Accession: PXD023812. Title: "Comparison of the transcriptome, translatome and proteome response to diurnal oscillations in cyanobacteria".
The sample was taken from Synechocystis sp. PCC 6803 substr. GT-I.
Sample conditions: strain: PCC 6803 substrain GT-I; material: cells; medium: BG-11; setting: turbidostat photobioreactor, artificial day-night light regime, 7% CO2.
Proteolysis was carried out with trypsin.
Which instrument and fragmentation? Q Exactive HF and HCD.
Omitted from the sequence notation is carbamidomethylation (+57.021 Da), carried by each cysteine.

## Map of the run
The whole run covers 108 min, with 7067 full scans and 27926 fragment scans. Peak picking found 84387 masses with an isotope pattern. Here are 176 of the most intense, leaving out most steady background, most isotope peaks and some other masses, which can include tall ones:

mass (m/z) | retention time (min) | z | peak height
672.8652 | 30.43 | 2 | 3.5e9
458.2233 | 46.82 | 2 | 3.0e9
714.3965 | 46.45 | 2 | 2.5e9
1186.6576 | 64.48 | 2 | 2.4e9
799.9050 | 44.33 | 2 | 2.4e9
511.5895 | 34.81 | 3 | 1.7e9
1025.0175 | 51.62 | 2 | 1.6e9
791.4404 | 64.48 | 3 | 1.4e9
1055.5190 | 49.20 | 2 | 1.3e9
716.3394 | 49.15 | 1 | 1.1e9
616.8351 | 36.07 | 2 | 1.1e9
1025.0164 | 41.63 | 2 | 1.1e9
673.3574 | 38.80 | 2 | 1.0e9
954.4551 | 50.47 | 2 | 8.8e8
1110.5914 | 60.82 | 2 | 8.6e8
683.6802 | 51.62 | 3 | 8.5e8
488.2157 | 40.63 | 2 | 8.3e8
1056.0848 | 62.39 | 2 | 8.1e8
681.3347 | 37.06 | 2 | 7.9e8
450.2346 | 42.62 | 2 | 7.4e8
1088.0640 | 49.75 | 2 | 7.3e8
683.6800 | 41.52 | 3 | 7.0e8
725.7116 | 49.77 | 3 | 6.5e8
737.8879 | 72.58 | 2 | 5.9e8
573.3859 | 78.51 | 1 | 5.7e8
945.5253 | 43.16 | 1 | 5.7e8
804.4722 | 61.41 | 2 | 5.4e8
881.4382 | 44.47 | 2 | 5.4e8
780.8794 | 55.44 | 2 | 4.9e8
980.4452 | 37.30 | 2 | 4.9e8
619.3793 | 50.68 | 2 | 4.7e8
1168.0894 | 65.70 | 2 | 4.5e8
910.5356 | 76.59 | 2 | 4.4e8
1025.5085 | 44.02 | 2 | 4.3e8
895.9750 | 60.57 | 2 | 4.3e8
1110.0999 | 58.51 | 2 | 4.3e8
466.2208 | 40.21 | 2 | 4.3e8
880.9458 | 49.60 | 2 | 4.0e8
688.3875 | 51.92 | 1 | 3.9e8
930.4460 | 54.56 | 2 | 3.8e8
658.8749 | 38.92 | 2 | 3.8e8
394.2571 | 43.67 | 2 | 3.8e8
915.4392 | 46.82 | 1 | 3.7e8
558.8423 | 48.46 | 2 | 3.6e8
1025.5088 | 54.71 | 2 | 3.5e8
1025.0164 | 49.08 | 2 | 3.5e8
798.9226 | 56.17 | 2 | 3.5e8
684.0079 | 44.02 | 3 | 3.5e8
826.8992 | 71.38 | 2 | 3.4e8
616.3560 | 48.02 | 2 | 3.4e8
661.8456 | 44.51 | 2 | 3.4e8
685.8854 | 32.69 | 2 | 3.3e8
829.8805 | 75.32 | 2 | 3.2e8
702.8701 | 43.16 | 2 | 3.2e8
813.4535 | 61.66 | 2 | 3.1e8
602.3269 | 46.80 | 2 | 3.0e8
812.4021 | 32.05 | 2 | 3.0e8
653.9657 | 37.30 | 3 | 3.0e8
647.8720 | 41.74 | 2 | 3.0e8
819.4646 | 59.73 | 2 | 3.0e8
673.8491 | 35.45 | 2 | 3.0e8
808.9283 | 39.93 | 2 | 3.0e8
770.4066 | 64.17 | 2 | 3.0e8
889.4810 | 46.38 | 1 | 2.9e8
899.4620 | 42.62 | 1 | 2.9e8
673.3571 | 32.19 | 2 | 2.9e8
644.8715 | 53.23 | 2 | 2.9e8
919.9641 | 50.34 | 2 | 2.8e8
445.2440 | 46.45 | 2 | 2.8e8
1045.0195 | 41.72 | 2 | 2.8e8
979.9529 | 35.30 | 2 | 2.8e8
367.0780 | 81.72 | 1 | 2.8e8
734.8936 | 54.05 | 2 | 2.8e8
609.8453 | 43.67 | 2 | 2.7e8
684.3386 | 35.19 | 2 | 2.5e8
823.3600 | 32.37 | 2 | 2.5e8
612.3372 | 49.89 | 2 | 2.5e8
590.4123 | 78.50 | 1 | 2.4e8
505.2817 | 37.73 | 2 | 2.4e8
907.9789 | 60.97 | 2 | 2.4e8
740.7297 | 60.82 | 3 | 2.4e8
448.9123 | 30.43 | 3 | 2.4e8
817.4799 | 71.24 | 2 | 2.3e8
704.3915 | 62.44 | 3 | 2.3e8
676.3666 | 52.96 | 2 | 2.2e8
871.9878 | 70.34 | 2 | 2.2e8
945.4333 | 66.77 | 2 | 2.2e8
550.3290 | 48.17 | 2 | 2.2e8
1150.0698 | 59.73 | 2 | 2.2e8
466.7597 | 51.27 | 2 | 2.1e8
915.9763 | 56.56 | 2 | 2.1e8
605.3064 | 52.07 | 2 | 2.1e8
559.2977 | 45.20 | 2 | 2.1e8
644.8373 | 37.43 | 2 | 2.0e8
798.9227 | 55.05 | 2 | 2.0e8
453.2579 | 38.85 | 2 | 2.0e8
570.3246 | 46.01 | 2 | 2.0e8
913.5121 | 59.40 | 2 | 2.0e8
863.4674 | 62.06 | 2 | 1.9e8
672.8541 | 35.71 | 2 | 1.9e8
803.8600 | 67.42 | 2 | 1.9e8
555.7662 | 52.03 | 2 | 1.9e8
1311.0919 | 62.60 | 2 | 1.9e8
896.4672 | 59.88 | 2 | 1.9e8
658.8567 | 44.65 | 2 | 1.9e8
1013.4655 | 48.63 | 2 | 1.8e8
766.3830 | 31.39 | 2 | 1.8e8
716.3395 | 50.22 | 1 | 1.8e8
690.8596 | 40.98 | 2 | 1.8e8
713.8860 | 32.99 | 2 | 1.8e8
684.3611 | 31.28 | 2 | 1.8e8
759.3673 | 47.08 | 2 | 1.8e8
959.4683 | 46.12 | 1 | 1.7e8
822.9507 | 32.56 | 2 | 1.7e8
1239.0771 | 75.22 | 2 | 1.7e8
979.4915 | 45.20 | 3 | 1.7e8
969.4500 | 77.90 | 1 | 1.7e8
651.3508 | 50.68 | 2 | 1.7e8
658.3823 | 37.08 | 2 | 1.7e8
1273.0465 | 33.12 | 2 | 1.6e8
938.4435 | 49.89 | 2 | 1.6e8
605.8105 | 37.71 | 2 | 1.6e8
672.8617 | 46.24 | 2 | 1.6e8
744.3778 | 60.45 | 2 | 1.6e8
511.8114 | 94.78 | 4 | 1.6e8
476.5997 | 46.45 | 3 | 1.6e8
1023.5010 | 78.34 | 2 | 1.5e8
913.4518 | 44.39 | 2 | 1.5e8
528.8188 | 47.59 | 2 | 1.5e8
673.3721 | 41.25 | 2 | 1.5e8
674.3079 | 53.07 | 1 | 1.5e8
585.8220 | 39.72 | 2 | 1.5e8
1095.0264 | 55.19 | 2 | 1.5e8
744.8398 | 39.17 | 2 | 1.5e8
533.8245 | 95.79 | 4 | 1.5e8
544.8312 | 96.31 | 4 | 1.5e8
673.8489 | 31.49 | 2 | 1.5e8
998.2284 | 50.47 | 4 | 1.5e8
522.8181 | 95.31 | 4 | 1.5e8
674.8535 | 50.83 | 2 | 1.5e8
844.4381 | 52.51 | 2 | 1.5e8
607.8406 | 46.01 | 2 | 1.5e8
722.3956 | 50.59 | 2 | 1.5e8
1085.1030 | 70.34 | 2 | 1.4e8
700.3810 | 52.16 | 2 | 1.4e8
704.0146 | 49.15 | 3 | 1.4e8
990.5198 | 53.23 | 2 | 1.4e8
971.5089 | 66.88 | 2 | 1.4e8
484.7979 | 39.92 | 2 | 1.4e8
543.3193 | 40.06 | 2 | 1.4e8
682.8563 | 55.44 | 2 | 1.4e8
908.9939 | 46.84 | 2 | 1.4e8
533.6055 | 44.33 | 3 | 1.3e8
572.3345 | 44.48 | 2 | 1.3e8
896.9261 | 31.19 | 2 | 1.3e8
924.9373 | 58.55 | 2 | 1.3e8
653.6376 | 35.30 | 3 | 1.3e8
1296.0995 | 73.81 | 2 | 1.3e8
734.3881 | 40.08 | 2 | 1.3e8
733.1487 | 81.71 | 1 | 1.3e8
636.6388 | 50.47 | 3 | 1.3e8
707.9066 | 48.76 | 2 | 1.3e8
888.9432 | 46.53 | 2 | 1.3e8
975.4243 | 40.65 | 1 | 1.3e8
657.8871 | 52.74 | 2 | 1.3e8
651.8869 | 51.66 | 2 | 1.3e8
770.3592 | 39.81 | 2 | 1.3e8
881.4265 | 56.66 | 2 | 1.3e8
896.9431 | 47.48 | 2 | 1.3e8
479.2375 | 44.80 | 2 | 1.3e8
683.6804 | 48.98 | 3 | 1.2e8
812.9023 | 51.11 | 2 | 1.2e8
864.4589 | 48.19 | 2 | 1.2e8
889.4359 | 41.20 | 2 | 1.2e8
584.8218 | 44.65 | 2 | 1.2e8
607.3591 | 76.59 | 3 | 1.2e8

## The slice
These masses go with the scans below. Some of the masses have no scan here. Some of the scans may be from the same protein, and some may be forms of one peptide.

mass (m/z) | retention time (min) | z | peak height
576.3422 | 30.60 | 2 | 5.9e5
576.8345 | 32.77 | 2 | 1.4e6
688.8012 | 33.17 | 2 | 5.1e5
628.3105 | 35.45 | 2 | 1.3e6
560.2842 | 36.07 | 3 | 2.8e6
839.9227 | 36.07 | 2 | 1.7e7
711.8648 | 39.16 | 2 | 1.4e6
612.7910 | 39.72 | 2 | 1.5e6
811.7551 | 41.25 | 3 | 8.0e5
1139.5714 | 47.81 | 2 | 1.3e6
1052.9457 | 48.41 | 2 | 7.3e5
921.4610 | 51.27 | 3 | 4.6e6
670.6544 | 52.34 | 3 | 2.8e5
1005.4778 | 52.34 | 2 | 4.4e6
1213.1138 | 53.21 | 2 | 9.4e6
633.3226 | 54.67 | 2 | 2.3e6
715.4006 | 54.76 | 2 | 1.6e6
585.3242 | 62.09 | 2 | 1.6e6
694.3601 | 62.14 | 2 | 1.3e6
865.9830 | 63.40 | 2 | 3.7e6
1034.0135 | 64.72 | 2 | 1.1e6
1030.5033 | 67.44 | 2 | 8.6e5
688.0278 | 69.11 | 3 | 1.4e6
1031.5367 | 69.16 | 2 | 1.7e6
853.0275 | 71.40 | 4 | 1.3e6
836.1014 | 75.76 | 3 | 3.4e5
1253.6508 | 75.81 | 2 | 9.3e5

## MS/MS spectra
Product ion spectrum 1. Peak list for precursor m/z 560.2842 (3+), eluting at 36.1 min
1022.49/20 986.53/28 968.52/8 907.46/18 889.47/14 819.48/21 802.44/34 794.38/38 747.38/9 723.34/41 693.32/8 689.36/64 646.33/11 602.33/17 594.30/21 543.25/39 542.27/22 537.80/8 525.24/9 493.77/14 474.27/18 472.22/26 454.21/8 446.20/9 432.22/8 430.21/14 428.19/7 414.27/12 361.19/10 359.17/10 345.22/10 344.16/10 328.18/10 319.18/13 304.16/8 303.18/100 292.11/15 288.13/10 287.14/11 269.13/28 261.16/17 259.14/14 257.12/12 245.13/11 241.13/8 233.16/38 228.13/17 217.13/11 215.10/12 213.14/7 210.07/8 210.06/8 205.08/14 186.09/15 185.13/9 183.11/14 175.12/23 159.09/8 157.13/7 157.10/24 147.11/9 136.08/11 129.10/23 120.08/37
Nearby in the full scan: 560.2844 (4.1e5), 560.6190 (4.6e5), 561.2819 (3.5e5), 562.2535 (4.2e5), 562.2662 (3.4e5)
Ion assignments:
175.12,y1 +R
345.22,y3 +VA
474.27,y4 +E
602.33,y5 +Q
689.36,y6 +S
802.44,y7 +L
889.47,y8 +S
986.53,y9 +P
493.77,y9(2+)
594.30,y11(2+) +SN
261.16,b2 +LF
693.32,b7
968.52,y9-H2O
542.27,y10-NH3(2+)
233.16,a2
120.08,immonium F
Sequence: LFSGSSNPSLSQEVAR
Est. probability: 99%
Competing matches: nothing close

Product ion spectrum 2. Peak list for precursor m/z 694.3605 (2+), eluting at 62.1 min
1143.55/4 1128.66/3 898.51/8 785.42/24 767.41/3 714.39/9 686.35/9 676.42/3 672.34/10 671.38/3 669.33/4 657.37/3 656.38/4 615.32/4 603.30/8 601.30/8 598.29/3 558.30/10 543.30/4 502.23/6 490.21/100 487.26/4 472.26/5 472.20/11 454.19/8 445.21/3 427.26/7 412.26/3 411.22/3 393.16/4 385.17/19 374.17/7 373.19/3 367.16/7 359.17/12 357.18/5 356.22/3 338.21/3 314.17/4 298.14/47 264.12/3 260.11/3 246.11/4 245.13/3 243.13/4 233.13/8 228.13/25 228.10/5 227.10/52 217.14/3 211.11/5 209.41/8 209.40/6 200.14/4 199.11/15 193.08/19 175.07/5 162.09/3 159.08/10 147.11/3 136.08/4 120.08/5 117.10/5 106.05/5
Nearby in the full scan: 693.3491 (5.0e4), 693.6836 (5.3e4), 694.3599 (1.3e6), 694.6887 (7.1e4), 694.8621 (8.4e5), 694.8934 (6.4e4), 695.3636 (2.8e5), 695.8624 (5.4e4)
Ion assignments:
106.05,y1 +S
193.08,y2 +S
264.12,y3 +A
393.16,y4 +E
490.21,y5 +P
603.30,y6 +I
228.13,b2 +VQ
359.17,b3 +M
472.26,b4 +L
601.30,b5 +E
714.39,b6 +I
785.42,b7 +A
898.51,b8 +I
175.07,y2-H2O
246.11,y3-H2O
472.20,y5-H2O
211.11,b2-NH3
767.41,b7-H2O
200.14,a2
159.08,AS internal
199.11,PE-CO internal
217.14,ML-CO internal
227.10,PE internal
243.13,LE internal
245.13,ML internal
260.11,QM internal
298.14,PEA internal
314.17,EIA internal
338.21,LEI-H2O internal
356.22,LEI internal
373.19,QML internal
374.17,MLE internal
385.17,PEAS internal
411.22,AIPE internal
427.26,LEIA internal
487.26,MLEI internal
502.23,QMLE internal
Sequence: VQMLEIAIPEASS
Est. probability: 99%
Competing matches: nothing close

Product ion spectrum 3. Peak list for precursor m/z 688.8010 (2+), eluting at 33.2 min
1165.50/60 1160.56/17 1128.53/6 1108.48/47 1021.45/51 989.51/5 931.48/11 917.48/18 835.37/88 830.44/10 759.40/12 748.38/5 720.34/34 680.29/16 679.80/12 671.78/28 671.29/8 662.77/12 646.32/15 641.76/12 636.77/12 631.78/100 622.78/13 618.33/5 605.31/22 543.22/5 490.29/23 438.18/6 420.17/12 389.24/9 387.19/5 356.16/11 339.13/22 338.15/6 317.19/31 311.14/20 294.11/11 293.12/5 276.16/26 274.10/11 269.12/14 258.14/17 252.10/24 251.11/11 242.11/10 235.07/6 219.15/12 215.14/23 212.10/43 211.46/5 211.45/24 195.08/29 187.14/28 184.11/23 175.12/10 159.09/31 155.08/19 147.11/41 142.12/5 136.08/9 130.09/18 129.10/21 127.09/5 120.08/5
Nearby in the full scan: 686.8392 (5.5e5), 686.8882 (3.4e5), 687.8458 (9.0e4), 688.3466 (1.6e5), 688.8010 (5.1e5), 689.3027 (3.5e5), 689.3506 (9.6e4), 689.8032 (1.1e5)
Ion assignments:
147.11,y1 +K
276.16,y2 +E
389.24,y3 +L
490.29,y4 +T
605.31,y5 +D
720.34,y6 +D
835.37,y7 +D
1021.45,y8 +W
1108.48,y9 +S
1165.50,y10 +G
631.78,y11(2+) +P
212.10,b2 +NP
269.12,b3 +G
356.16,b4 +S
129.10,y1-H2O
130.09,y1-NH3
258.14,y2-H2O
622.78,y11-H2O(2+)
195.08,b2-NH3
251.11,b3-H2O
252.10,b3-NH3
338.15,b4-H2O
339.13,b4-NH3
184.11,a2
679.80,precursor-H2O(2+)
680.29,precursor-NH3(2+)
127.09,PG-CO internal
155.08,PG internal
187.14,TL-CO internal
215.14,TL internal
242.11,PGS internal
543.22,PGSWD internal
159.09,immonium W
Sequence: NPGSWDDDTLEK
Est. probability: 99%
Competing matches: nothing close

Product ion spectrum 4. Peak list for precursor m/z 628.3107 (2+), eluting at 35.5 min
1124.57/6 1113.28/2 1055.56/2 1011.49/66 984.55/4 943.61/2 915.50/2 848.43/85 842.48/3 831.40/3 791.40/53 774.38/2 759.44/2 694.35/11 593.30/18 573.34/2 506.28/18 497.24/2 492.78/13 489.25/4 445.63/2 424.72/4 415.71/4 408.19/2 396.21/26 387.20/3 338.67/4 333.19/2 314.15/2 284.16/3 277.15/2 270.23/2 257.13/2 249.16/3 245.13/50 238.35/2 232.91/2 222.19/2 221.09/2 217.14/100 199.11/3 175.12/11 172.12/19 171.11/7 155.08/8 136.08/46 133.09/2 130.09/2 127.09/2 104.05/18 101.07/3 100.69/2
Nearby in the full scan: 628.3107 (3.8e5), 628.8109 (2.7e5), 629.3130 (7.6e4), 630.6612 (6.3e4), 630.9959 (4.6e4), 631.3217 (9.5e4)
Ion assignments:
175.12,y1 +R
506.28,y4 +PYA
593.30,y5 +S
694.35,y6 +T
791.40,y7 +P
396.21,y7(2+)
848.43,y8 +G
424.72,y8(2+)
1011.49,y9 +Y
1124.57,y10 +L
245.13,b2 +ML
408.19,b3 +Y
489.25,y4-NH3
338.67,y6-H2O(2+)
774.38,y7-NH3
387.20,y7-H2O(2+)
831.40,y8-NH3
415.71,y8-H2O(2+)
497.24,y9-H2O(2+)
217.14,a2
127.09,GP-CO internal
155.08,GP internal
171.11,PT-CO internal
199.11,PT internal
221.09,YG internal
249.16,LY-CO internal
277.15,LY internal
104.05,immonium M
136.08,immonium Y
Sequence: MLYGPTSPYAR
Est. probability: 99%
Competing matches: nothing close

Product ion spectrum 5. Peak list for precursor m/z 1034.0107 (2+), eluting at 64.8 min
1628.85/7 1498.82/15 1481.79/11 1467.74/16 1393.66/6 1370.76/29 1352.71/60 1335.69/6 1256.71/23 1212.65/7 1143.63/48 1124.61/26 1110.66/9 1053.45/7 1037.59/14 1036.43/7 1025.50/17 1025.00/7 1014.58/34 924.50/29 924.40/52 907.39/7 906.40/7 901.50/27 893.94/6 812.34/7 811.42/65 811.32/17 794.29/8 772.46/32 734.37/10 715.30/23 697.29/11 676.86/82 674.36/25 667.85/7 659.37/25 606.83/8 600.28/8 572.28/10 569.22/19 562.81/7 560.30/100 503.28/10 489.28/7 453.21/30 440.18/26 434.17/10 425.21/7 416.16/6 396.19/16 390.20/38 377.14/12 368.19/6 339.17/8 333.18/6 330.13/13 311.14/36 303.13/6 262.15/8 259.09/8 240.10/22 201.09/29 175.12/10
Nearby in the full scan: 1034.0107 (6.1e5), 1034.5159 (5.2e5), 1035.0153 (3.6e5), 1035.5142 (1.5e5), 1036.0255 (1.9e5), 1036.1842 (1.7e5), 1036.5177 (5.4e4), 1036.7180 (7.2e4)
Ion assignments:
333.18,y3 +GEK
390.20,y4 +G
503.28,y5 +L
560.30,y6 +G
659.37,y7 +V
772.46,y8 +L
901.50,y9 +E
1014.58,y10 +L
1143.63,y11 +E
1256.71,y12 +L
1370.76,y13 +N
1498.82,y14 +Q
240.10,b2 +(-17.03)-QQ
311.14,b3 +A
440.18,b4 +E
569.22,b5 +E
811.32,b7 +QN
924.40,b8 +L
1053.45,b9 +E
1481.79,y14-NH3
794.29,b7-NH3
906.40,b8-H2O
907.39,b8-NH3
1036.43,b9-NH3
1025.00,precursor-H2O(2+)
1025.50,precursor-NH3(2+)
201.09,AE internal
259.09,EE internal
330.13,AEE internal
Sequence: (-17.03)-QQAEEQNLELELVGLGGEK
Est. probability: 99%
Competing matches: nothing close

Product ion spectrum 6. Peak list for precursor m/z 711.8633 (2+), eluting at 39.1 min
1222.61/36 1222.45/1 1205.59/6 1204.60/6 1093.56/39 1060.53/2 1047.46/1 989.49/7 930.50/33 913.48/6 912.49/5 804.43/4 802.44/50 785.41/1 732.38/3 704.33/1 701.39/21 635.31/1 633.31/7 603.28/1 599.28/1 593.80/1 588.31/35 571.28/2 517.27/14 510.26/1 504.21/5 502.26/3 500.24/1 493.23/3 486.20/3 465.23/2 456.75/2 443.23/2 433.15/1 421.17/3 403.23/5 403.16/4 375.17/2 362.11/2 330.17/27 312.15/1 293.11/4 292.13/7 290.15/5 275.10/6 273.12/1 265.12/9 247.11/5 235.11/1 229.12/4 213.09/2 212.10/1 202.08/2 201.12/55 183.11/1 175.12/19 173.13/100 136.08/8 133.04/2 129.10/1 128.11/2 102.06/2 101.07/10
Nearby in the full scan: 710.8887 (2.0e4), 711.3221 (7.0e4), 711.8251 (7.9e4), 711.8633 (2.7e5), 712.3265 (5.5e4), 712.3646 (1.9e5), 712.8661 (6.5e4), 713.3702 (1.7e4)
Ion assignments:
175.12,y1 +R
290.15,y2 +D
403.23,y3 +I
517.27,y4 +N
588.31,y5 +A
701.39,y6 +L
802.44,y7 +T
930.50,y8 +Q
1093.56,y9 +Y
1222.61,y10 +E
201.12,b2 +TV
330.17,b3 +E
493.23,b4 +Y
273.12,y2-NH3
500.24,y4-NH3
571.28,y5-NH3
785.41,y7-NH3
912.49,y8-H2O
913.48,y8-NH3
456.75,y8-H2O(2+)
1204.60,y10-H2O
183.11,b2-H2O
312.15,b3-H2O
603.28,b5-H2O
704.33,b6-H2O
173.13,a2
465.23,a4
229.12,VE internal
265.12,EY-CO internal
275.10,EY-H2O internal
292.13,YQ internal
293.11,EY internal
403.16,EYQ-H2O internal
421.17,EYQ internal
101.07,immonium Q
102.06,immonium E
136.08,immonium Y
1205.59,y10-H2O isotope
Sequence: TVEYQTLANIDR
Est. probability: 99%
Competing matches: nothing close
Likely also present: SNCAWAVGQLCR [z=2] - b2 202.08, b3 362.11, b4 433.15, y5 633.31, y6 732.38, y8 989.49, y9 1060.53

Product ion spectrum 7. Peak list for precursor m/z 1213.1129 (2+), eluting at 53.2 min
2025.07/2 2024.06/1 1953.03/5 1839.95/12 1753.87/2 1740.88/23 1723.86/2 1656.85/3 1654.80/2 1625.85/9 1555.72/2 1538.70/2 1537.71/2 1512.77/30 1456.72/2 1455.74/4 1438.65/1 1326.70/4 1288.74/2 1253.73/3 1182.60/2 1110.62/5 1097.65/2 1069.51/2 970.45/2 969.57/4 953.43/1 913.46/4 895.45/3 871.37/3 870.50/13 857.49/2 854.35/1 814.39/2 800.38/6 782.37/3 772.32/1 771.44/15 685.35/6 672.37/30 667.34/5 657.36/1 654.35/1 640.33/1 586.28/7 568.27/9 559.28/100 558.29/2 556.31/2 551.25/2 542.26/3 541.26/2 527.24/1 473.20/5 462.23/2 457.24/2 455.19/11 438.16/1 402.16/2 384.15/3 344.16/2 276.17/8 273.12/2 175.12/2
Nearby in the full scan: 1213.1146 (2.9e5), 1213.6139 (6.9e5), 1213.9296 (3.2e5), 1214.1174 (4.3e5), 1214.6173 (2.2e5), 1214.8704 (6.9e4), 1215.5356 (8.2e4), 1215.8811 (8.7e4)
Ion assignments:
175.12,y1 +R
276.17,y2 +T
462.23,y4 +GE
559.28,y5 +P
672.37,y6 +I
771.44,y7 +V
870.50,y8 +V
969.57,y9 +V
1326.70,y12 +DNQ
1455.74,y13 +E
1512.77,y14 +G
1625.85,y15 +I
1740.88,y16 +D
1839.95,y17 +V
1953.03,y18 +L
2024.06,y19 +A
402.16,b4
473.20,b5 +A
586.28,b6 +L
685.35,b7 +V
800.38,b8 +D
913.46,b9 +I
1555.72,b15
1654.80,b16 +V
1753.87,b17 +V
542.26,y5-NH3
654.35,y6-H2O
1723.86,y16-NH3
384.15,b4-H2O
455.19,b5-H2O
568.27,b6-H2O
667.34,b7-H2O
782.37,b8-H2O
895.45,b9-H2O
1438.65,b14-H2O
1537.71,b15-H2O
1538.70,b15-NH3
558.29,a6
657.36,a7
273.12,GSQ internal
344.16,GSQA internal
2025.07,y19 isotope
Sequence: EGSQALVDIGEDNQVVVIPGETR
Est. probability: 99%
Competing matches: nothing close

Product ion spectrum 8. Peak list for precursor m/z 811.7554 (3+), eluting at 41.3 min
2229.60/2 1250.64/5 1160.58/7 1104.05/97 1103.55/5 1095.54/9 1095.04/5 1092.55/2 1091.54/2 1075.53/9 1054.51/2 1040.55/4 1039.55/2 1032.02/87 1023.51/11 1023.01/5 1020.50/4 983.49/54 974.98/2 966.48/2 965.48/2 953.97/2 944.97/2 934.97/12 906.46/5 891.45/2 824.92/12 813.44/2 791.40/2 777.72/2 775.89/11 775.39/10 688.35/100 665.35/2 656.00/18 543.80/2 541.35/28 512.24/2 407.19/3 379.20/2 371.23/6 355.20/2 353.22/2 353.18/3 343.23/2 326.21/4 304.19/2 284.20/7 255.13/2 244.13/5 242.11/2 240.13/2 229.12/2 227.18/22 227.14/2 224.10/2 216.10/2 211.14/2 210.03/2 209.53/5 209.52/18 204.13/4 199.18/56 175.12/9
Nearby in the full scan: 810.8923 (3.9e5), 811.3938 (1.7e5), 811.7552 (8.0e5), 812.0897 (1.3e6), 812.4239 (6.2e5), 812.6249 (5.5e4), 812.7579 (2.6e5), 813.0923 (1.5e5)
Ion assignments:
175.12,y1 +R
543.80,y10(2+)
665.35,y12(2+) +NE
775.39,y14(2+) +GY
824.92,y15(2+) +V
906.46,y16(2+) +Y
934.97,y17(2+) +G
983.49,y18(2+) +P
1032.02,y19(2+) +P
1075.53,y20(2+) +S
1104.05,y21(2+) +G
1160.58,y22(2+) +I
227.18,b2 +LI
284.20,b3 +G
371.23,b4 +S
974.98,y18-NH3(2+)
1023.01,y19-H2O(2+)
1023.51,y19-NH3(2+)
1095.04,y21-H2O(2+)
1095.54,y21-NH3(2+)
353.22,b4-H2O
199.18,a2
343.23,a4
224.10,GSP-H2O internal
242.11,GSP internal
355.20,IGSP internal
775.89,y14(2+) isotope
Sequence: LIGSPPGYVGYNEGGQLTEAVRR
Est. probability: 99%
Competing matches: nothing close

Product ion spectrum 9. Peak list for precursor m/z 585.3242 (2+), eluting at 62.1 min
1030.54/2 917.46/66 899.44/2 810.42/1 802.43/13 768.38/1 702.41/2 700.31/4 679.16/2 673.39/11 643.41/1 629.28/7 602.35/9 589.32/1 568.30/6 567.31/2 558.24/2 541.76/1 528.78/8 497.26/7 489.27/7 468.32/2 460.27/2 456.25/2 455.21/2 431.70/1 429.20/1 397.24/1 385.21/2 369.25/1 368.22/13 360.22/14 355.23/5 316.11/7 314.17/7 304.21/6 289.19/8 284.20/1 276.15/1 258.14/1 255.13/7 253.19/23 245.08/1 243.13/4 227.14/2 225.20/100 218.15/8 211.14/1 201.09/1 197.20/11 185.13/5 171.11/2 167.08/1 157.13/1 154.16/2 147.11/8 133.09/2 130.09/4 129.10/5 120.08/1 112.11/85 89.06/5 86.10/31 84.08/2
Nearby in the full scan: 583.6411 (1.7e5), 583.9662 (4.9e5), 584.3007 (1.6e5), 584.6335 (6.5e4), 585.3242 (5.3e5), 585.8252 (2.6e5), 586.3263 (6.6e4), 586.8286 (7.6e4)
Ion assignments:
147.11,y1 +K
218.15,y2 +A
289.19,y3 +A
360.22,y4 +A
489.27,y5 +E
602.35,y6 +L
673.39,y7 +A
802.43,y8 +E
917.46,y9 +D
1030.54,y10 +L
253.19,b2 +(+26.02)-IL
368.22,b3 +D
497.26,b4 +E
568.30,b5 +A
810.42,b7 +LE
129.10,y1-H2O
130.09,y1-NH3
899.44,y9-H2O
112.11,a1
225.20,a2
157.13,AL-CO internal
185.13,AL internal
201.09,EA internal
243.13,LE internal
245.08,DE internal
314.17,EAL internal
316.11,DEA internal
385.21,ALEA internal
429.20,LDEA internal
84.08,immonium K-NH3
86.10,immonium L/I
Sequence: (+26.02)-ILDEALEAAAK
Est. probability: 85%
Competing matches: nothing close

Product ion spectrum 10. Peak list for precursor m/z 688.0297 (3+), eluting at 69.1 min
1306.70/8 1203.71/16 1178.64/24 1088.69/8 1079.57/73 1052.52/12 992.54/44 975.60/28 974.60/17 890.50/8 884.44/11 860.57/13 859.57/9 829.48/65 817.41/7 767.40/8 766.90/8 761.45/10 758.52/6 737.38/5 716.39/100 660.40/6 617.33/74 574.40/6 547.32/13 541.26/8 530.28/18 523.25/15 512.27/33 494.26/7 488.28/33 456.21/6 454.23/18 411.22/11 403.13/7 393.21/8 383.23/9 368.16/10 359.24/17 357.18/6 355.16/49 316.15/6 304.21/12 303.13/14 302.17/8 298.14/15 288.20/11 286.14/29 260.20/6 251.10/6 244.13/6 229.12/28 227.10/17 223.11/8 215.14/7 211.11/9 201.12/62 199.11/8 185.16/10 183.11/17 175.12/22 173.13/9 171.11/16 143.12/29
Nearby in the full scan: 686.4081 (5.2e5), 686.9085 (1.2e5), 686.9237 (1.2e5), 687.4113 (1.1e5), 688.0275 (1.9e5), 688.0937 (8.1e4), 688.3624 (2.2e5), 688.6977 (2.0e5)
Ion assignments:
175.12,y1 +R
288.20,y2 +I
359.24,y3 +A
488.28,y4 +E
617.33,y5 +E
716.39,y6 +V
829.48,y7 +L
992.54,y8 +Y
1079.57,y9 +S
1178.64,y10 +V
1306.70,y11 +Q
766.90,y13(2+) +PE
229.12,b2 +EV
316.15,b3 +S
530.28,b5 +LT
884.44,b8 +PEQ
211.11,b2-H2O
298.14,b3-H2O
411.22,b4-H2O
512.27,b5-H2O
1052.52,b10-H2O
201.12,a2
171.11,TP-CO internal
199.11,TP internal
215.14,LT internal
223.11,SY-CO internal
227.10,PE internal
251.10,SY internal
302.17,SLT internal
355.16,PEQ internal
357.18,EQV internal
454.23,PEQV internal
456.21,TPEQ internal
541.26,PEQVS internal
767.40,y13(2+) isotope
Sequence: EVSLTPEQVSYLVEEAIR
Est. probability: 99%
Competing matches: nothing close

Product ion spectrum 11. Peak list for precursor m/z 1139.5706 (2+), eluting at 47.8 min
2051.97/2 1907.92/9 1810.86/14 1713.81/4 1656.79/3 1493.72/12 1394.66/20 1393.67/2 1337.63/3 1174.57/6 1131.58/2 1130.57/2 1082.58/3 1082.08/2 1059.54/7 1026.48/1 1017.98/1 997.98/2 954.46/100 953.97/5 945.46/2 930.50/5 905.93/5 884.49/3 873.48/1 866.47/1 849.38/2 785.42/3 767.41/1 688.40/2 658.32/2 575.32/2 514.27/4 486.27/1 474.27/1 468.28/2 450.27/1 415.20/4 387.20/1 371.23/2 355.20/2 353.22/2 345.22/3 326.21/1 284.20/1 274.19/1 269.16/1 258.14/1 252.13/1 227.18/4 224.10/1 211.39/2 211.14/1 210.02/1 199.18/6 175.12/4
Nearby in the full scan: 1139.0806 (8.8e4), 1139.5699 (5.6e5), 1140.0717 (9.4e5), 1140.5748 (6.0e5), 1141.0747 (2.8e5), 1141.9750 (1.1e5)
Relative to scan 8, this peptide measures about 155.12 Da lighter. The peaks in common include that scan's b2, b3, b4 and y1. Moved by the same mass, divided by the ion's charge: that scan's y18(2+) to 905.93 (y17(2+) here), y19(2+) to 954.46 (y18(2+) here), y20(2+) to 997.98 (y19(2+) here), y21(2+) to 1026.48 (y20(2+) here).
Ion assignments:
175.12,y1 +R
274.19,y2 +V
345.22,y3 +A
474.27,y4 +E
575.32,y5 +T
688.40,y6 +L
873.48,y8 +GQ
930.50,y9 +G
1059.54,y10 +E
1174.57,y11 +N(+0.98)
1337.63,y12 +Y
1394.66,y13 +G
1493.72,y14 +V
1656.79,y15 +Y
1713.81,y16 +G
1810.86,y17 +P
905.93,y17(2+)
1907.92,y18 +P
954.46,y18(2+)
997.98,y19(2+) +S
2051.97,y20 +G
1026.48,y20(2+)
227.18,b2 +LI
284.20,b3 +G
371.23,b4 +S
468.28,b5 +P
785.42,b8 +PGY
884.49,b9 +V
945.46,y18-H2O(2+)
1017.98,y20-NH3(2+)
353.22,b4-H2O
450.27,b5-H2O
767.41,b8-H2O
866.47,b9-H2O
199.18,a2
1130.57,precursor-H2O(2+)
252.13,PPG internal
258.14,IGS internal
355.20,IGSP internal
415.20,PPGY internal
514.27,PPGYV internal
Sequence: LIGSPPGYVGYN(+0.98)EGGQLTEAVR
Est. probability: 99%
Competing matches: nothing close

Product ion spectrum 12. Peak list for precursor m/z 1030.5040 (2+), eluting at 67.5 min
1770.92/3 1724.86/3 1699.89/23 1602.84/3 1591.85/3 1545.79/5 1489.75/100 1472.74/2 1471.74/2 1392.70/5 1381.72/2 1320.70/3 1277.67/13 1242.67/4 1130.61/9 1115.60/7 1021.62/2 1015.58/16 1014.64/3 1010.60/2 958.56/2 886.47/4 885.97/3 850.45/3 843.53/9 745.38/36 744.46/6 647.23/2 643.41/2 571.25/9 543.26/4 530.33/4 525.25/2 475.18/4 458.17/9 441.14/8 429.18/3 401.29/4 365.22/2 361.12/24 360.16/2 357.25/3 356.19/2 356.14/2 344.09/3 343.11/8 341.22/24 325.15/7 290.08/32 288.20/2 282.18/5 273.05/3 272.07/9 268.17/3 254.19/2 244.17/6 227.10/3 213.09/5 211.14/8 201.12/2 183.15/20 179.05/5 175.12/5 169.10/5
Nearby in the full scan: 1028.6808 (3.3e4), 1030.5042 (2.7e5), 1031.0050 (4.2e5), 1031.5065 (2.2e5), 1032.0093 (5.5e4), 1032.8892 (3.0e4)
Ion assignments:
175.12,y1 +R
288.20,y2 +L
401.29,y3 +I
530.33,y4 +E
643.41,y5 +L
744.46,y6 +T
843.53,y7 +V
958.56,y8 +D
1015.58,y9 +G
1130.61,y10 +D
1277.67,y11 +F
1392.70,y12 +D
1489.75,y13 +P
745.38,y13(2+)
1602.84,y14 +I
1699.89,y15 +P
850.45,y15(2+)
1770.92,y16 +A
885.97,y16(2+)
290.08,b2 +CQ(+0.98)
361.12,b3 +A
458.17,b4 +P
571.25,b5 +I
1471.74,y13-H2O
272.07,b2-H2O
273.05,b2-NH3
343.11,b3-H2O
344.09,b3-NH3
441.14,b4-NH3
543.26,a5
169.10,AP internal
183.15,PI-CO internal
201.12,VT internal
211.14,PI internal
213.09,PD internal
282.18,API internal
360.16,PDF internal
475.18,PDFD internal
647.23,PDFDGD internal
886.47,y16(2+) isotope
1472.74,y13-H2O isotope
Sequence: CQ(+0.98)APIPDFDGDVTLEILR
Est. probability: 99%
Competing matches: nothing close

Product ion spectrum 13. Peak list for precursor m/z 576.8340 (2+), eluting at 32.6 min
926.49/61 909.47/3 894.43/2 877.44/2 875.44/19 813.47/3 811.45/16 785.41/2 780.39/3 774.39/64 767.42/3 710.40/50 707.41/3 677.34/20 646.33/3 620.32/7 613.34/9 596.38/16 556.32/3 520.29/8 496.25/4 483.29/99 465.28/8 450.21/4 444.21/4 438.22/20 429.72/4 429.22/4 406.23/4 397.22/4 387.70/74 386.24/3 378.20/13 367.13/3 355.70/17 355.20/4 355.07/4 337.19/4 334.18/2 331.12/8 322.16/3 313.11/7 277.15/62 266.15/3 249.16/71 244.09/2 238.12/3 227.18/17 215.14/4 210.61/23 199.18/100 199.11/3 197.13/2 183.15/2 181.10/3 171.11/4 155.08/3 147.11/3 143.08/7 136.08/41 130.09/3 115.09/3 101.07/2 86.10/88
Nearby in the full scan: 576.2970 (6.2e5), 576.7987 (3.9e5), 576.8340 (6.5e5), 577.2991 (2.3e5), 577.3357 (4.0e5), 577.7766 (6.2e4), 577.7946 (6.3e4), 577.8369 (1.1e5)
Ion assignments:
147.11,y1 +K
386.24,y4 +PAA
483.29,y5 +P
596.38,y6 +L
926.49,y9 +N(+0.98)SQ
520.29,y10(2+) +I
227.18,b2 +LI
767.42,b7
130.09,y1-NH3
707.41,y7-NH3
909.47,y9-NH3
199.18,a2
115.09,AA-CO internal
143.08,AA internal
266.15,PPA internal
313.11,N(+0.98)SQ-H2O internal
331.12,N(+0.98)SQ internal
337.19,PPAA internal
444.21,IN(+0.98)SQ internal
86.10,immonium L/I
101.07,immonium Q
Sequence: LIN(+0.98)SQLPPAAK
Est. probability: 75%
Competing matches: LINSQ(+0.98)LPPAAK - 20%
The fragments leave the site open.

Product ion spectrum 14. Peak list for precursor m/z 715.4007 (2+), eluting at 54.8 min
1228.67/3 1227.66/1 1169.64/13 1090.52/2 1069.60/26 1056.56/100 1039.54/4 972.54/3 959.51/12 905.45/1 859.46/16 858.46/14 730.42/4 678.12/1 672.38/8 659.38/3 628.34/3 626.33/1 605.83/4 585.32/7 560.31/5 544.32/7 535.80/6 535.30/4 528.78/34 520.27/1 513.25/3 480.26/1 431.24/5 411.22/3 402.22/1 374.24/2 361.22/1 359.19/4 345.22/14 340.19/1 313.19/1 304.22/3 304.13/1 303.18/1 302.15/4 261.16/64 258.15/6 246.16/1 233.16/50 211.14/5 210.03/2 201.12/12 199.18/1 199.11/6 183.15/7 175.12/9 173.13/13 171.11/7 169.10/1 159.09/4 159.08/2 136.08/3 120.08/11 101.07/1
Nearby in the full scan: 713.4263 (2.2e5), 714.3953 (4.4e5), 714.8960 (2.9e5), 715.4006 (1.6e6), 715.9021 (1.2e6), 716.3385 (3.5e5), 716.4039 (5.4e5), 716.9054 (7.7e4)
Ion assignments:
175.12,y1 +R
303.18,y2 +Q
431.24,y3 +Q
544.32,y4 +I
672.38,y5 +Q
858.46,y6 +W
959.51,y7 +T
480.26,y7(2+)
1056.56,y8 +P
528.78,y8(2+)
1169.64,y9 +I
585.32,y9(2+)
261.16,b2 +FI
374.24,b3 +I
1039.54,y8-NH3
520.27,y8-NH3(2+)
233.16,a2
171.11,PT-CO internal
183.15,IP-CO internal
199.11,PT internal
211.14,IP internal
513.25,PTWQ internal
626.33,PTWQI internal
101.07,immonium Q
120.08,immonium F
159.09,immonium W
859.46,y6 isotope
Sequence: FIIPTWQIQQR
Est. probability: 99%
Competing matches: nothing close

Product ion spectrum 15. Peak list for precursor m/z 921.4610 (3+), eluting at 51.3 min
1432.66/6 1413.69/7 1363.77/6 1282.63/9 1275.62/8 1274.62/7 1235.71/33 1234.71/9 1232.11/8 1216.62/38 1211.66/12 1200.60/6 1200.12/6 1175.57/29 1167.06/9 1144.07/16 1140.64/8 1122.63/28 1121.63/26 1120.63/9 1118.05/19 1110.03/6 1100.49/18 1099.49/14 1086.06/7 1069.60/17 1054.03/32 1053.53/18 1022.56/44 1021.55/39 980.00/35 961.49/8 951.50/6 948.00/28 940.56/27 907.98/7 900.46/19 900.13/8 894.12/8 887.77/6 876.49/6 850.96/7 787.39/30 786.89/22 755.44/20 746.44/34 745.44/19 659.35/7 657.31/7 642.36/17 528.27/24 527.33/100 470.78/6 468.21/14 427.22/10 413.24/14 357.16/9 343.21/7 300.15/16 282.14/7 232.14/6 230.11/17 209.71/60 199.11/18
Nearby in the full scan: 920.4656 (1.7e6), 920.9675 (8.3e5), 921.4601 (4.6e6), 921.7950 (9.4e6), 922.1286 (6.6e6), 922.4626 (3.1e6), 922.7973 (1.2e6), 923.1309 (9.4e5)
Ion assignments:
232.14,y2 +GR
527.33,y5 +PVV
642.36,y6 +D
755.44,y7 +L
940.56,y9 +GK
470.78,y9(2+)
1069.60,y10 +E
1140.64,y11 +A
1211.66,y12 +A
850.96,y16(2+)
907.98,y17(2+) +N
951.50,y18(2+) +S
980.00,y19(2+) +G
1053.53,y20(2+) +F
1118.05,y21(2+) +E
1232.11,y23(2+) +LD
1282.63,y24(2+) +T
887.77,y25(3+) +P
199.11,b2 +TP
300.15,b3 +T
413.24,b4 +L
528.27,b5 +D
657.31,b6 +E
1175.57,b11
1167.06,b22(2+)
1122.63,y11-H2O
948.00,y19-CH4SO(2+)
1086.06,y21-CH4SO(2+)
1200.12,y23-CH4SO(2+)
282.14,b3-H2O
1110.03,b21-NH3(2+)
900.13,precursor-CH4SO(3+)
230.11,TQ internal
427.22,PTLD internal
900.46,precursor-CH4SO(3+) isotope
1054.03,y20(2+) isotope
Sequence: TPTLDEFGSNLTQM(+15.99)AAEGKLDPVVGR
Est. probability: 99%
Competing matches: nothing close

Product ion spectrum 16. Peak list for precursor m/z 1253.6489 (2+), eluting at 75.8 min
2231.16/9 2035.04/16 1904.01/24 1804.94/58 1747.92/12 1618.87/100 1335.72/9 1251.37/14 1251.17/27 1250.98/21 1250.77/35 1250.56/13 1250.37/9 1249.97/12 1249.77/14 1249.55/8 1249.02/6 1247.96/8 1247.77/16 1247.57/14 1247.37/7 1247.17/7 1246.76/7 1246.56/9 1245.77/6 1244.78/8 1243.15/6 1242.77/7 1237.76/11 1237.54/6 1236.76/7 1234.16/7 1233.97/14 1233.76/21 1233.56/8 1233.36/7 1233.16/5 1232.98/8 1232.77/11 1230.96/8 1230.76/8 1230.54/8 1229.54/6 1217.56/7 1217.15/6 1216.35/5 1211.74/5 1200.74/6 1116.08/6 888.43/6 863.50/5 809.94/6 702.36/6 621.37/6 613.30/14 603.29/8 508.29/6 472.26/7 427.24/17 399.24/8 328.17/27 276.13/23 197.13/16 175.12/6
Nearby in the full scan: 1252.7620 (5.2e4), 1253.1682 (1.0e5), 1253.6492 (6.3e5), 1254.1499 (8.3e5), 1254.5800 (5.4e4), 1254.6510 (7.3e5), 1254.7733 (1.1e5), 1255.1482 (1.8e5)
Ion assignments:
175.12,y1 +R
508.29,y4 +YGL
621.37,y5 +L
863.50,y7 +EI
1335.72,y11
1618.87,y14 +PSV
809.94,y14(2+)
1747.92,y15 +E
1804.94,y16 +G
1904.01,y17 +V
2035.04,y18 +M
2231.16,y20 +PV
1116.08,y20(2+)
276.13,b2 +FQ
472.26,b4 +PV
603.29,b5 +M
702.36,b6 +V
888.43,b8 +GE
328.17,PVM internal
427.24,PVMV internal
613.30,PVMVGE internal
Sequence: FQPVMVGEPSVEETIEILYGLR
Est. probability: 99%
Competing matches: nothing close

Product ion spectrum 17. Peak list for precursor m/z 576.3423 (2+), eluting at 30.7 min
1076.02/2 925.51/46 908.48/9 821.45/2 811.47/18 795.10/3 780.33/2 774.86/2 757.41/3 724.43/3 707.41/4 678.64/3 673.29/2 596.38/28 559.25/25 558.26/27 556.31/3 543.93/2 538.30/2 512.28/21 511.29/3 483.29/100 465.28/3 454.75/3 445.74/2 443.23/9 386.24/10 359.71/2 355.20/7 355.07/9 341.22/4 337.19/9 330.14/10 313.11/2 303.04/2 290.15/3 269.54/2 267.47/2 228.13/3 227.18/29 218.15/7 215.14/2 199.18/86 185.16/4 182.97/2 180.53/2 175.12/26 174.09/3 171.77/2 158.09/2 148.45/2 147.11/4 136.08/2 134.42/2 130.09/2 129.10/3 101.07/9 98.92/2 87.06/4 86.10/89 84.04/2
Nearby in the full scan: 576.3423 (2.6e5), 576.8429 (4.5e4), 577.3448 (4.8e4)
Ion assignments:
147.11,y1 +K
218.15,y2 +A
386.24,y4 +PA
483.29,y5 +P
596.38,y6 +L
724.43,y7 +Q
811.47,y8 +S
925.51,y9 +N
227.18,b2 +LI
341.22,b3 +N
556.31,b5 +SQ
129.10,y1-H2O
130.09,y1-NH3
707.41,y7-NH3
908.48,y9-NH3
511.29,y10-NH3(2+)
538.30,b5-H2O
199.18,a2
228.13,IN internal
330.14,NSQ internal
337.19,PPAA internal
443.23,INSQ internal
84.04,immonium Q-NH3
86.10,immonium L/I
87.06,immonium N
101.07,immonium Q
Sequence: LINSQLPPAAK
Est. probability: 99%
Competing matches: nothing close

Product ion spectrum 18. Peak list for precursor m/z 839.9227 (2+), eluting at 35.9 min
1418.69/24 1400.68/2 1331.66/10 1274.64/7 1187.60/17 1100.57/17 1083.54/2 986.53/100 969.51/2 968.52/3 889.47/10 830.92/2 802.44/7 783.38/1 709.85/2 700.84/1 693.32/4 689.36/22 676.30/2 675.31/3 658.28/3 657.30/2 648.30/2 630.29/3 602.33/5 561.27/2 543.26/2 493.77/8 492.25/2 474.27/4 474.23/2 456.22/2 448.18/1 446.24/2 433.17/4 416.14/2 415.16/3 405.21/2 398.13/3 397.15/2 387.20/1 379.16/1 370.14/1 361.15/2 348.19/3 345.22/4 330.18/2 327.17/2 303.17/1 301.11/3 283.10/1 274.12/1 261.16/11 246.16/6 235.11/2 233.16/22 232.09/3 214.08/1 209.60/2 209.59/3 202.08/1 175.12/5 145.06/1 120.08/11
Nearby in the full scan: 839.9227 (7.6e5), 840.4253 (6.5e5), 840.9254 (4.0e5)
The same neutral mass as scan 1, in a different charge state and at about the same time. Shared peaks include that scan's y3, y4, y5, y6, y7, y8, y9 and y9(2+).
Ion assignments:
175.12,y1 +R
246.16,y2 +A
345.22,y3 +V
474.27,y4 +E
602.33,y5 +Q
689.36,y6 +S
802.44,y7 +L
889.47,y8 +S
986.53,y9 +P
493.77,y9(2+)
1100.57,y10 +N
1187.60,y11 +S
1274.64,y12 +S
1331.66,y13 +G
1418.69,y14 +S
709.85,y14(2+)
783.38,y15(2+) +F
261.16,b2 +LF
348.19,b3 +S
405.21,b4 +G
492.25,b5 +S
693.32,b7 +SN
968.52,y9-H2O
969.51,y9-NH3
1083.54,y10-NH3
1400.68,y14-H2O
700.84,y14-H2O(2+)
330.18,b3-H2O
387.20,b4-H2O
474.23,b5-H2O
561.27,b6-H2O
675.31,b7-H2O
676.30,b7-NH3
233.16,a2
830.92,precursor-H2O(2+)
145.06,SG internal
202.08,SN internal
214.08,SGS-H2O internal
232.09,SGS internal
235.11,FS internal
379.16,FSGS internal
120.08,immonium F
Sequence: LFSGSSNPSLSQEVAR
Est. probability: 99%
Competing matches: nothing close

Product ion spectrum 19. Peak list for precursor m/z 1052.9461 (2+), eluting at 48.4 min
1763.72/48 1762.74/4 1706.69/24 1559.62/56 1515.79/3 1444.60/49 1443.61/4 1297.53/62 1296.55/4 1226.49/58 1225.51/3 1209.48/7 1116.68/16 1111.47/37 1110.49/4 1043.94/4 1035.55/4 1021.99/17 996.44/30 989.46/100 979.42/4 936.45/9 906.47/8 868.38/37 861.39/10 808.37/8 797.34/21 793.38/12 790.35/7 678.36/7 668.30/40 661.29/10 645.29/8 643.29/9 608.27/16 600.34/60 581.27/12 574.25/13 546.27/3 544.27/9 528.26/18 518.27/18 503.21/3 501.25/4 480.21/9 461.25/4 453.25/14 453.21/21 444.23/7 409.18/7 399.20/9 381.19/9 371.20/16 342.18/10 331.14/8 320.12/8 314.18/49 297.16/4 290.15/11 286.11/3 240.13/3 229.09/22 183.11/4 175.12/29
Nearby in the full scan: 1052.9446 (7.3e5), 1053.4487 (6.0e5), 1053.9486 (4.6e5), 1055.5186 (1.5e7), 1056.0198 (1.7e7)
Ion assignments:
175.12,y1 +R
290.15,y2 +N(+0.98)
453.21,y3 +Y
581.27,y4 +Q
668.30,y5 +S
797.34,y6 +E
868.38,y7 +A
996.44,y8 +Q
1111.47,y9 +D
1226.49,y10 +D
1297.53,y11 +A
1444.60,y12 +F
1559.62,y13 +D
1706.69,y14 +F
1763.72,y15 +G
229.09,b4
342.18,b5 +L
399.20,b6 +G
546.27,b7 +F
661.29,b8 +D
808.37,b9 +F
979.42,y8-NH3
381.19,b6-H2O
528.26,b7-H2O
643.29,b8-H2O
790.35,b9-H2O
861.39,b10-H2O
314.18,a5
371.20,a6
518.27,a7
1043.94,precursor-H2O(2+)
320.12,GFD internal
Sequence: GGGGLGFDFADDQAESQYN(+0.98)R
Est. probability: 99%
Competing matches: nothing close

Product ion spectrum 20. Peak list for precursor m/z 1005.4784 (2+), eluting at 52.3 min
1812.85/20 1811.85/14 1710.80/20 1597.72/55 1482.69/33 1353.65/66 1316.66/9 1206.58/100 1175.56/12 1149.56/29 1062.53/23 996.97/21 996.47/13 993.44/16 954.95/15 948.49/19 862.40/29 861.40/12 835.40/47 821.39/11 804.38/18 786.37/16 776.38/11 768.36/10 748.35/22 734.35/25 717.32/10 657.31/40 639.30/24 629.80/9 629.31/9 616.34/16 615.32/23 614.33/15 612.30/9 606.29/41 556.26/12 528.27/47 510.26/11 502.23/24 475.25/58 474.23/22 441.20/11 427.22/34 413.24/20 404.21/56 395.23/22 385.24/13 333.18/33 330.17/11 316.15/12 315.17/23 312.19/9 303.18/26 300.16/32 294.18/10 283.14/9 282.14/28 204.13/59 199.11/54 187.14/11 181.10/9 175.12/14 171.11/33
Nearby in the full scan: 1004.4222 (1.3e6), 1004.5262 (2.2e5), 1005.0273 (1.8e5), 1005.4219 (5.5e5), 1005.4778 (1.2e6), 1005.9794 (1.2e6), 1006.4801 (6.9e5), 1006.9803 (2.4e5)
Against scan 15, this peptide measures about 752.42 Da lighter. The peaks in common include scan 15's b2, b3, b4, b5, b6 and b11.
Ion assignments:
204.13,y2 +GK
333.18,y3 +E
404.21,y4 +A
475.25,y5 +A
606.29,y6 +M
734.35,y7 +Q
835.40,y8 +T
948.49,y9 +L
1062.53,y10 +N
1149.56,y11 +S
1206.58,y12 +G
1353.65,y13 +F
1482.69,y14 +E
1597.72,y15 +D
1710.80,y16 +L
1811.85,y17 +T
954.95,y18(2+) +P
199.11,b2 +TP
300.16,b3 +T
413.24,b4 +L
528.27,b5 +D
657.31,b6 +E
804.38,b7 +F
861.40,b8 +G
1175.56,b11 +SNL
315.17,y3-H2O
316.15,y3-NH3
717.32,y7-NH3
181.10,b2-H2O
282.14,b3-H2O
395.23,b4-H2O
510.26,b5-H2O
639.30,b6-H2O
786.37,b7-H2O
171.11,a2
385.24,a4
629.31,a6
776.38,a7
996.47,precursor-H2O(2+)
996.97,precursor-NH3(2+)
294.18,PTL-H2O internal
312.19,PTL internal
330.17,TLD internal
427.22,PTLD internal
474.23,LTQM internal
556.26,PTLDE internal
1812.85,y17 isotope
Sequence: TPTLDEFGSNLTQMAAEGK
Est. probability: 99%
Competing matches: nothing close

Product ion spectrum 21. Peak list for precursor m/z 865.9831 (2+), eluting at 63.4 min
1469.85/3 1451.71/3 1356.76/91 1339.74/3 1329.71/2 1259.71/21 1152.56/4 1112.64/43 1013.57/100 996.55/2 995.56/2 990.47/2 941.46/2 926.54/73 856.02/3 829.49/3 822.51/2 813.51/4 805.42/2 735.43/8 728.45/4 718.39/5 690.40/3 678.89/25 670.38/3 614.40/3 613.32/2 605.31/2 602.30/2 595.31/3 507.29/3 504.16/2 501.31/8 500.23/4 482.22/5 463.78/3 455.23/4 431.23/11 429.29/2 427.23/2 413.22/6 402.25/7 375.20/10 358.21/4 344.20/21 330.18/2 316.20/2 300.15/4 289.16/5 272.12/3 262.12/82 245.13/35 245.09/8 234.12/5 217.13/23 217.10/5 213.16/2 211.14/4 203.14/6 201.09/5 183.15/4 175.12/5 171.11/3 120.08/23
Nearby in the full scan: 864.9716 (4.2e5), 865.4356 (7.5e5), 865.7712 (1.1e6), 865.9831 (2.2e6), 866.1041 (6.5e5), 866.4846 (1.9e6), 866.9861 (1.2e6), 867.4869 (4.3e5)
Ion assignments:
175.12,y1 +R
289.16,y2 +N
402.25,y3 +L
501.31,y4 +V
614.40,y5 +I
728.45,y6 +N
829.49,y7 +T
926.54,y8 +P
463.78,y8(2+)
1013.57,y9 +S
507.29,y9(2+)
1112.64,y10 +V
1259.71,y11 +F
1356.76,y12 +P
678.89,y12(2+)
1469.85,y13 +L
735.43,y13(2+)
262.12,b2 +FN
375.20,b3 +L
718.39,b6 +PFV
805.42,b7 +S
1329.71,b12
995.56,y9-H2O
996.55,y9-NH3
1339.74,y12-NH3
670.38,y12-NH3(2+)
245.09,b2-NH3
455.23,b4-NH3
602.30,b5-NH3
234.12,a2
690.40,a6
183.15,LP-CO internal
211.14,LP internal
213.16,IV internal
217.13,PF-CO internal
245.13,PF internal
344.20,PFV internal
358.21,LPF internal
431.23,PFVS internal
120.08,immonium F
Sequence: FNLPFVSPTNIVLNR
Est. probability: 99%
Competing matches: nothing close

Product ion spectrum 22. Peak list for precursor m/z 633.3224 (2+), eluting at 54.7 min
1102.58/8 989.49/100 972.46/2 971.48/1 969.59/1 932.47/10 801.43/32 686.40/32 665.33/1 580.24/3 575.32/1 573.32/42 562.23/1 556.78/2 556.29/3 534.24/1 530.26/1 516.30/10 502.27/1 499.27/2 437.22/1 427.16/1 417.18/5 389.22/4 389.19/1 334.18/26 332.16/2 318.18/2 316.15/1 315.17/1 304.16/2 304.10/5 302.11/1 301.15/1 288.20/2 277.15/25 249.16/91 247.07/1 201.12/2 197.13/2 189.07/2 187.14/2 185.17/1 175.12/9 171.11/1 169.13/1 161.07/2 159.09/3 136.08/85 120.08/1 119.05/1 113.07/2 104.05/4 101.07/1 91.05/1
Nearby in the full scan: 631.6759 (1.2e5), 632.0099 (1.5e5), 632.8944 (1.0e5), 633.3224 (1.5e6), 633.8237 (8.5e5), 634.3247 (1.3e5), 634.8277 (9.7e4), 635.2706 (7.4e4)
Ion assignments:
175.12,y1 +R
288.20,y2 +L
516.30,y4 +PM
573.32,y5 +G
686.40,y6 +I
801.43,y7 +D
932.47,y8 +M
989.49,y9 +G
1102.58,y10 +L
277.15,b2 +YL
334.18,b3 +G
580.24,b5 +MD
499.27,y4-NH3
556.29,y5-NH3
971.48,y9-H2O
972.46,y9-NH3
562.23,b5-H2O
249.16,a2
161.07,GM-CO internal
171.11,LG internal
189.07,GM internal
247.07,MD internal
304.10,GMD internal
417.18,LGMD internal
104.05,immonium M
136.08,immonium Y
Sequence: YLGMDIGPMLR
Est. probability: 99%
Competing matches: nothing close

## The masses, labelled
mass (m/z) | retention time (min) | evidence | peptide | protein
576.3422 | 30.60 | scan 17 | LINSQLPPAAK | clpC
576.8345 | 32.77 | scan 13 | LIN(+0.98)SQLPPAAK (site uncertain) | clpC
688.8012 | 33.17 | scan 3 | NPGSWDDDTLEK | chlD
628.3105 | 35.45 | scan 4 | MLYGPTSPYAR | ymxG
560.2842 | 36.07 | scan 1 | LFSGSSNPSLSQEVAR | prs
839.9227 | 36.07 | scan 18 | LFSGSSNPSLSQEVAR | prs
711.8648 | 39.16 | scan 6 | TVEYQTLANIDR | ymxG
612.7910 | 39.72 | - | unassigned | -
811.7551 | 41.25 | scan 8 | LIGSPPGYVGYNEGGQLTEAVRR | clpC
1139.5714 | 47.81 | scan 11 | LIGSPPGYVGYN(+0.98)EGGQLTEAVR | clpC
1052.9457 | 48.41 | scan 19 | GGGGLGFDFADDQAESQYN(+0.98)R | clpC
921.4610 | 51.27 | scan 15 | TPTLDEFGSNLTQM(+15.99)AAEGKLDPVVGR | clpC
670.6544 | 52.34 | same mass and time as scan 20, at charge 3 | TPTLDEFGSNLTQMAAEGK | clpC
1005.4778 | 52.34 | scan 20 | TPTLDEFGSNLTQMAAEGK | clpC
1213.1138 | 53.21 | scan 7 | EGSQALVDIGEDNQVVVIPGETR | clpC
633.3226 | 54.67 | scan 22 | YLGMDIGPMLR | prs
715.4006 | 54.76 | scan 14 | FIIPTWQIQQR | lpxB
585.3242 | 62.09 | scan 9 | (+26.02)-ILDEALEAAAK | clpC
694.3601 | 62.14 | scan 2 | VQMLEIAIPEASS | ymxG
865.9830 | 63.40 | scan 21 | FNLPFVSPTNIVLNR | lpxB
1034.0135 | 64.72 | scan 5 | (-17.03)-QQAEEQNLELELVGLGGEK | lpxB
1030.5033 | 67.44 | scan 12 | CQ(+0.98)APIPDFDGDVTLEILR | folB
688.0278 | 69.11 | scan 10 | EVSLTPEQVSYLVEEAIR | chlD
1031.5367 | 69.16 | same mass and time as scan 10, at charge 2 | EVSLTPEQVSYLVEEAIR | chlD
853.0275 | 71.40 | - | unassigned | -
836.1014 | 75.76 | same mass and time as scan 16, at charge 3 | FQPVMVGEPSVEETIEILYGLR | clpC
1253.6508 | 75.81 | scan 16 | FQPVMVGEPSVEETIEILYGLR | clpC

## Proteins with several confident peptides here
- Scans 1, 18 and 22: 2 peptides of Ribose-phosphate pyrophosphokinase (prs, Q55848). These scans cover residues 27-53 of its 333 residues.
- Scans 2, 4 and 6: 3 peptides of Processing protease (ymxG, P74016). These scans cover residues 222-244 and 501-513 of its 513 residues.
- Scans 3 and 10: 2 peptides of Magnesium-chelatase subunit ChlD (chlD, P72772). These scans cover residues 77-88 and 265-282 of its 676 residues.
- Scans 5, 14 and 21: 3 peptides of Lipid-A-disaccharide synthase (lpxB, Q57310). These scans cover residues 25-43, 69-79 and 311-325 of its 394 residues.
- Scans 7, 8, 9, 11, 13, 15, 16, 17, 19 and 20: 9 peptides of ATP-dependent Clp protease regulatory subunit (clpC, Q55662). These scans cover residues 160-185, 334-355, 366-376, 404-414, 586-608, 668-687 and 791-813 of its 821 residues.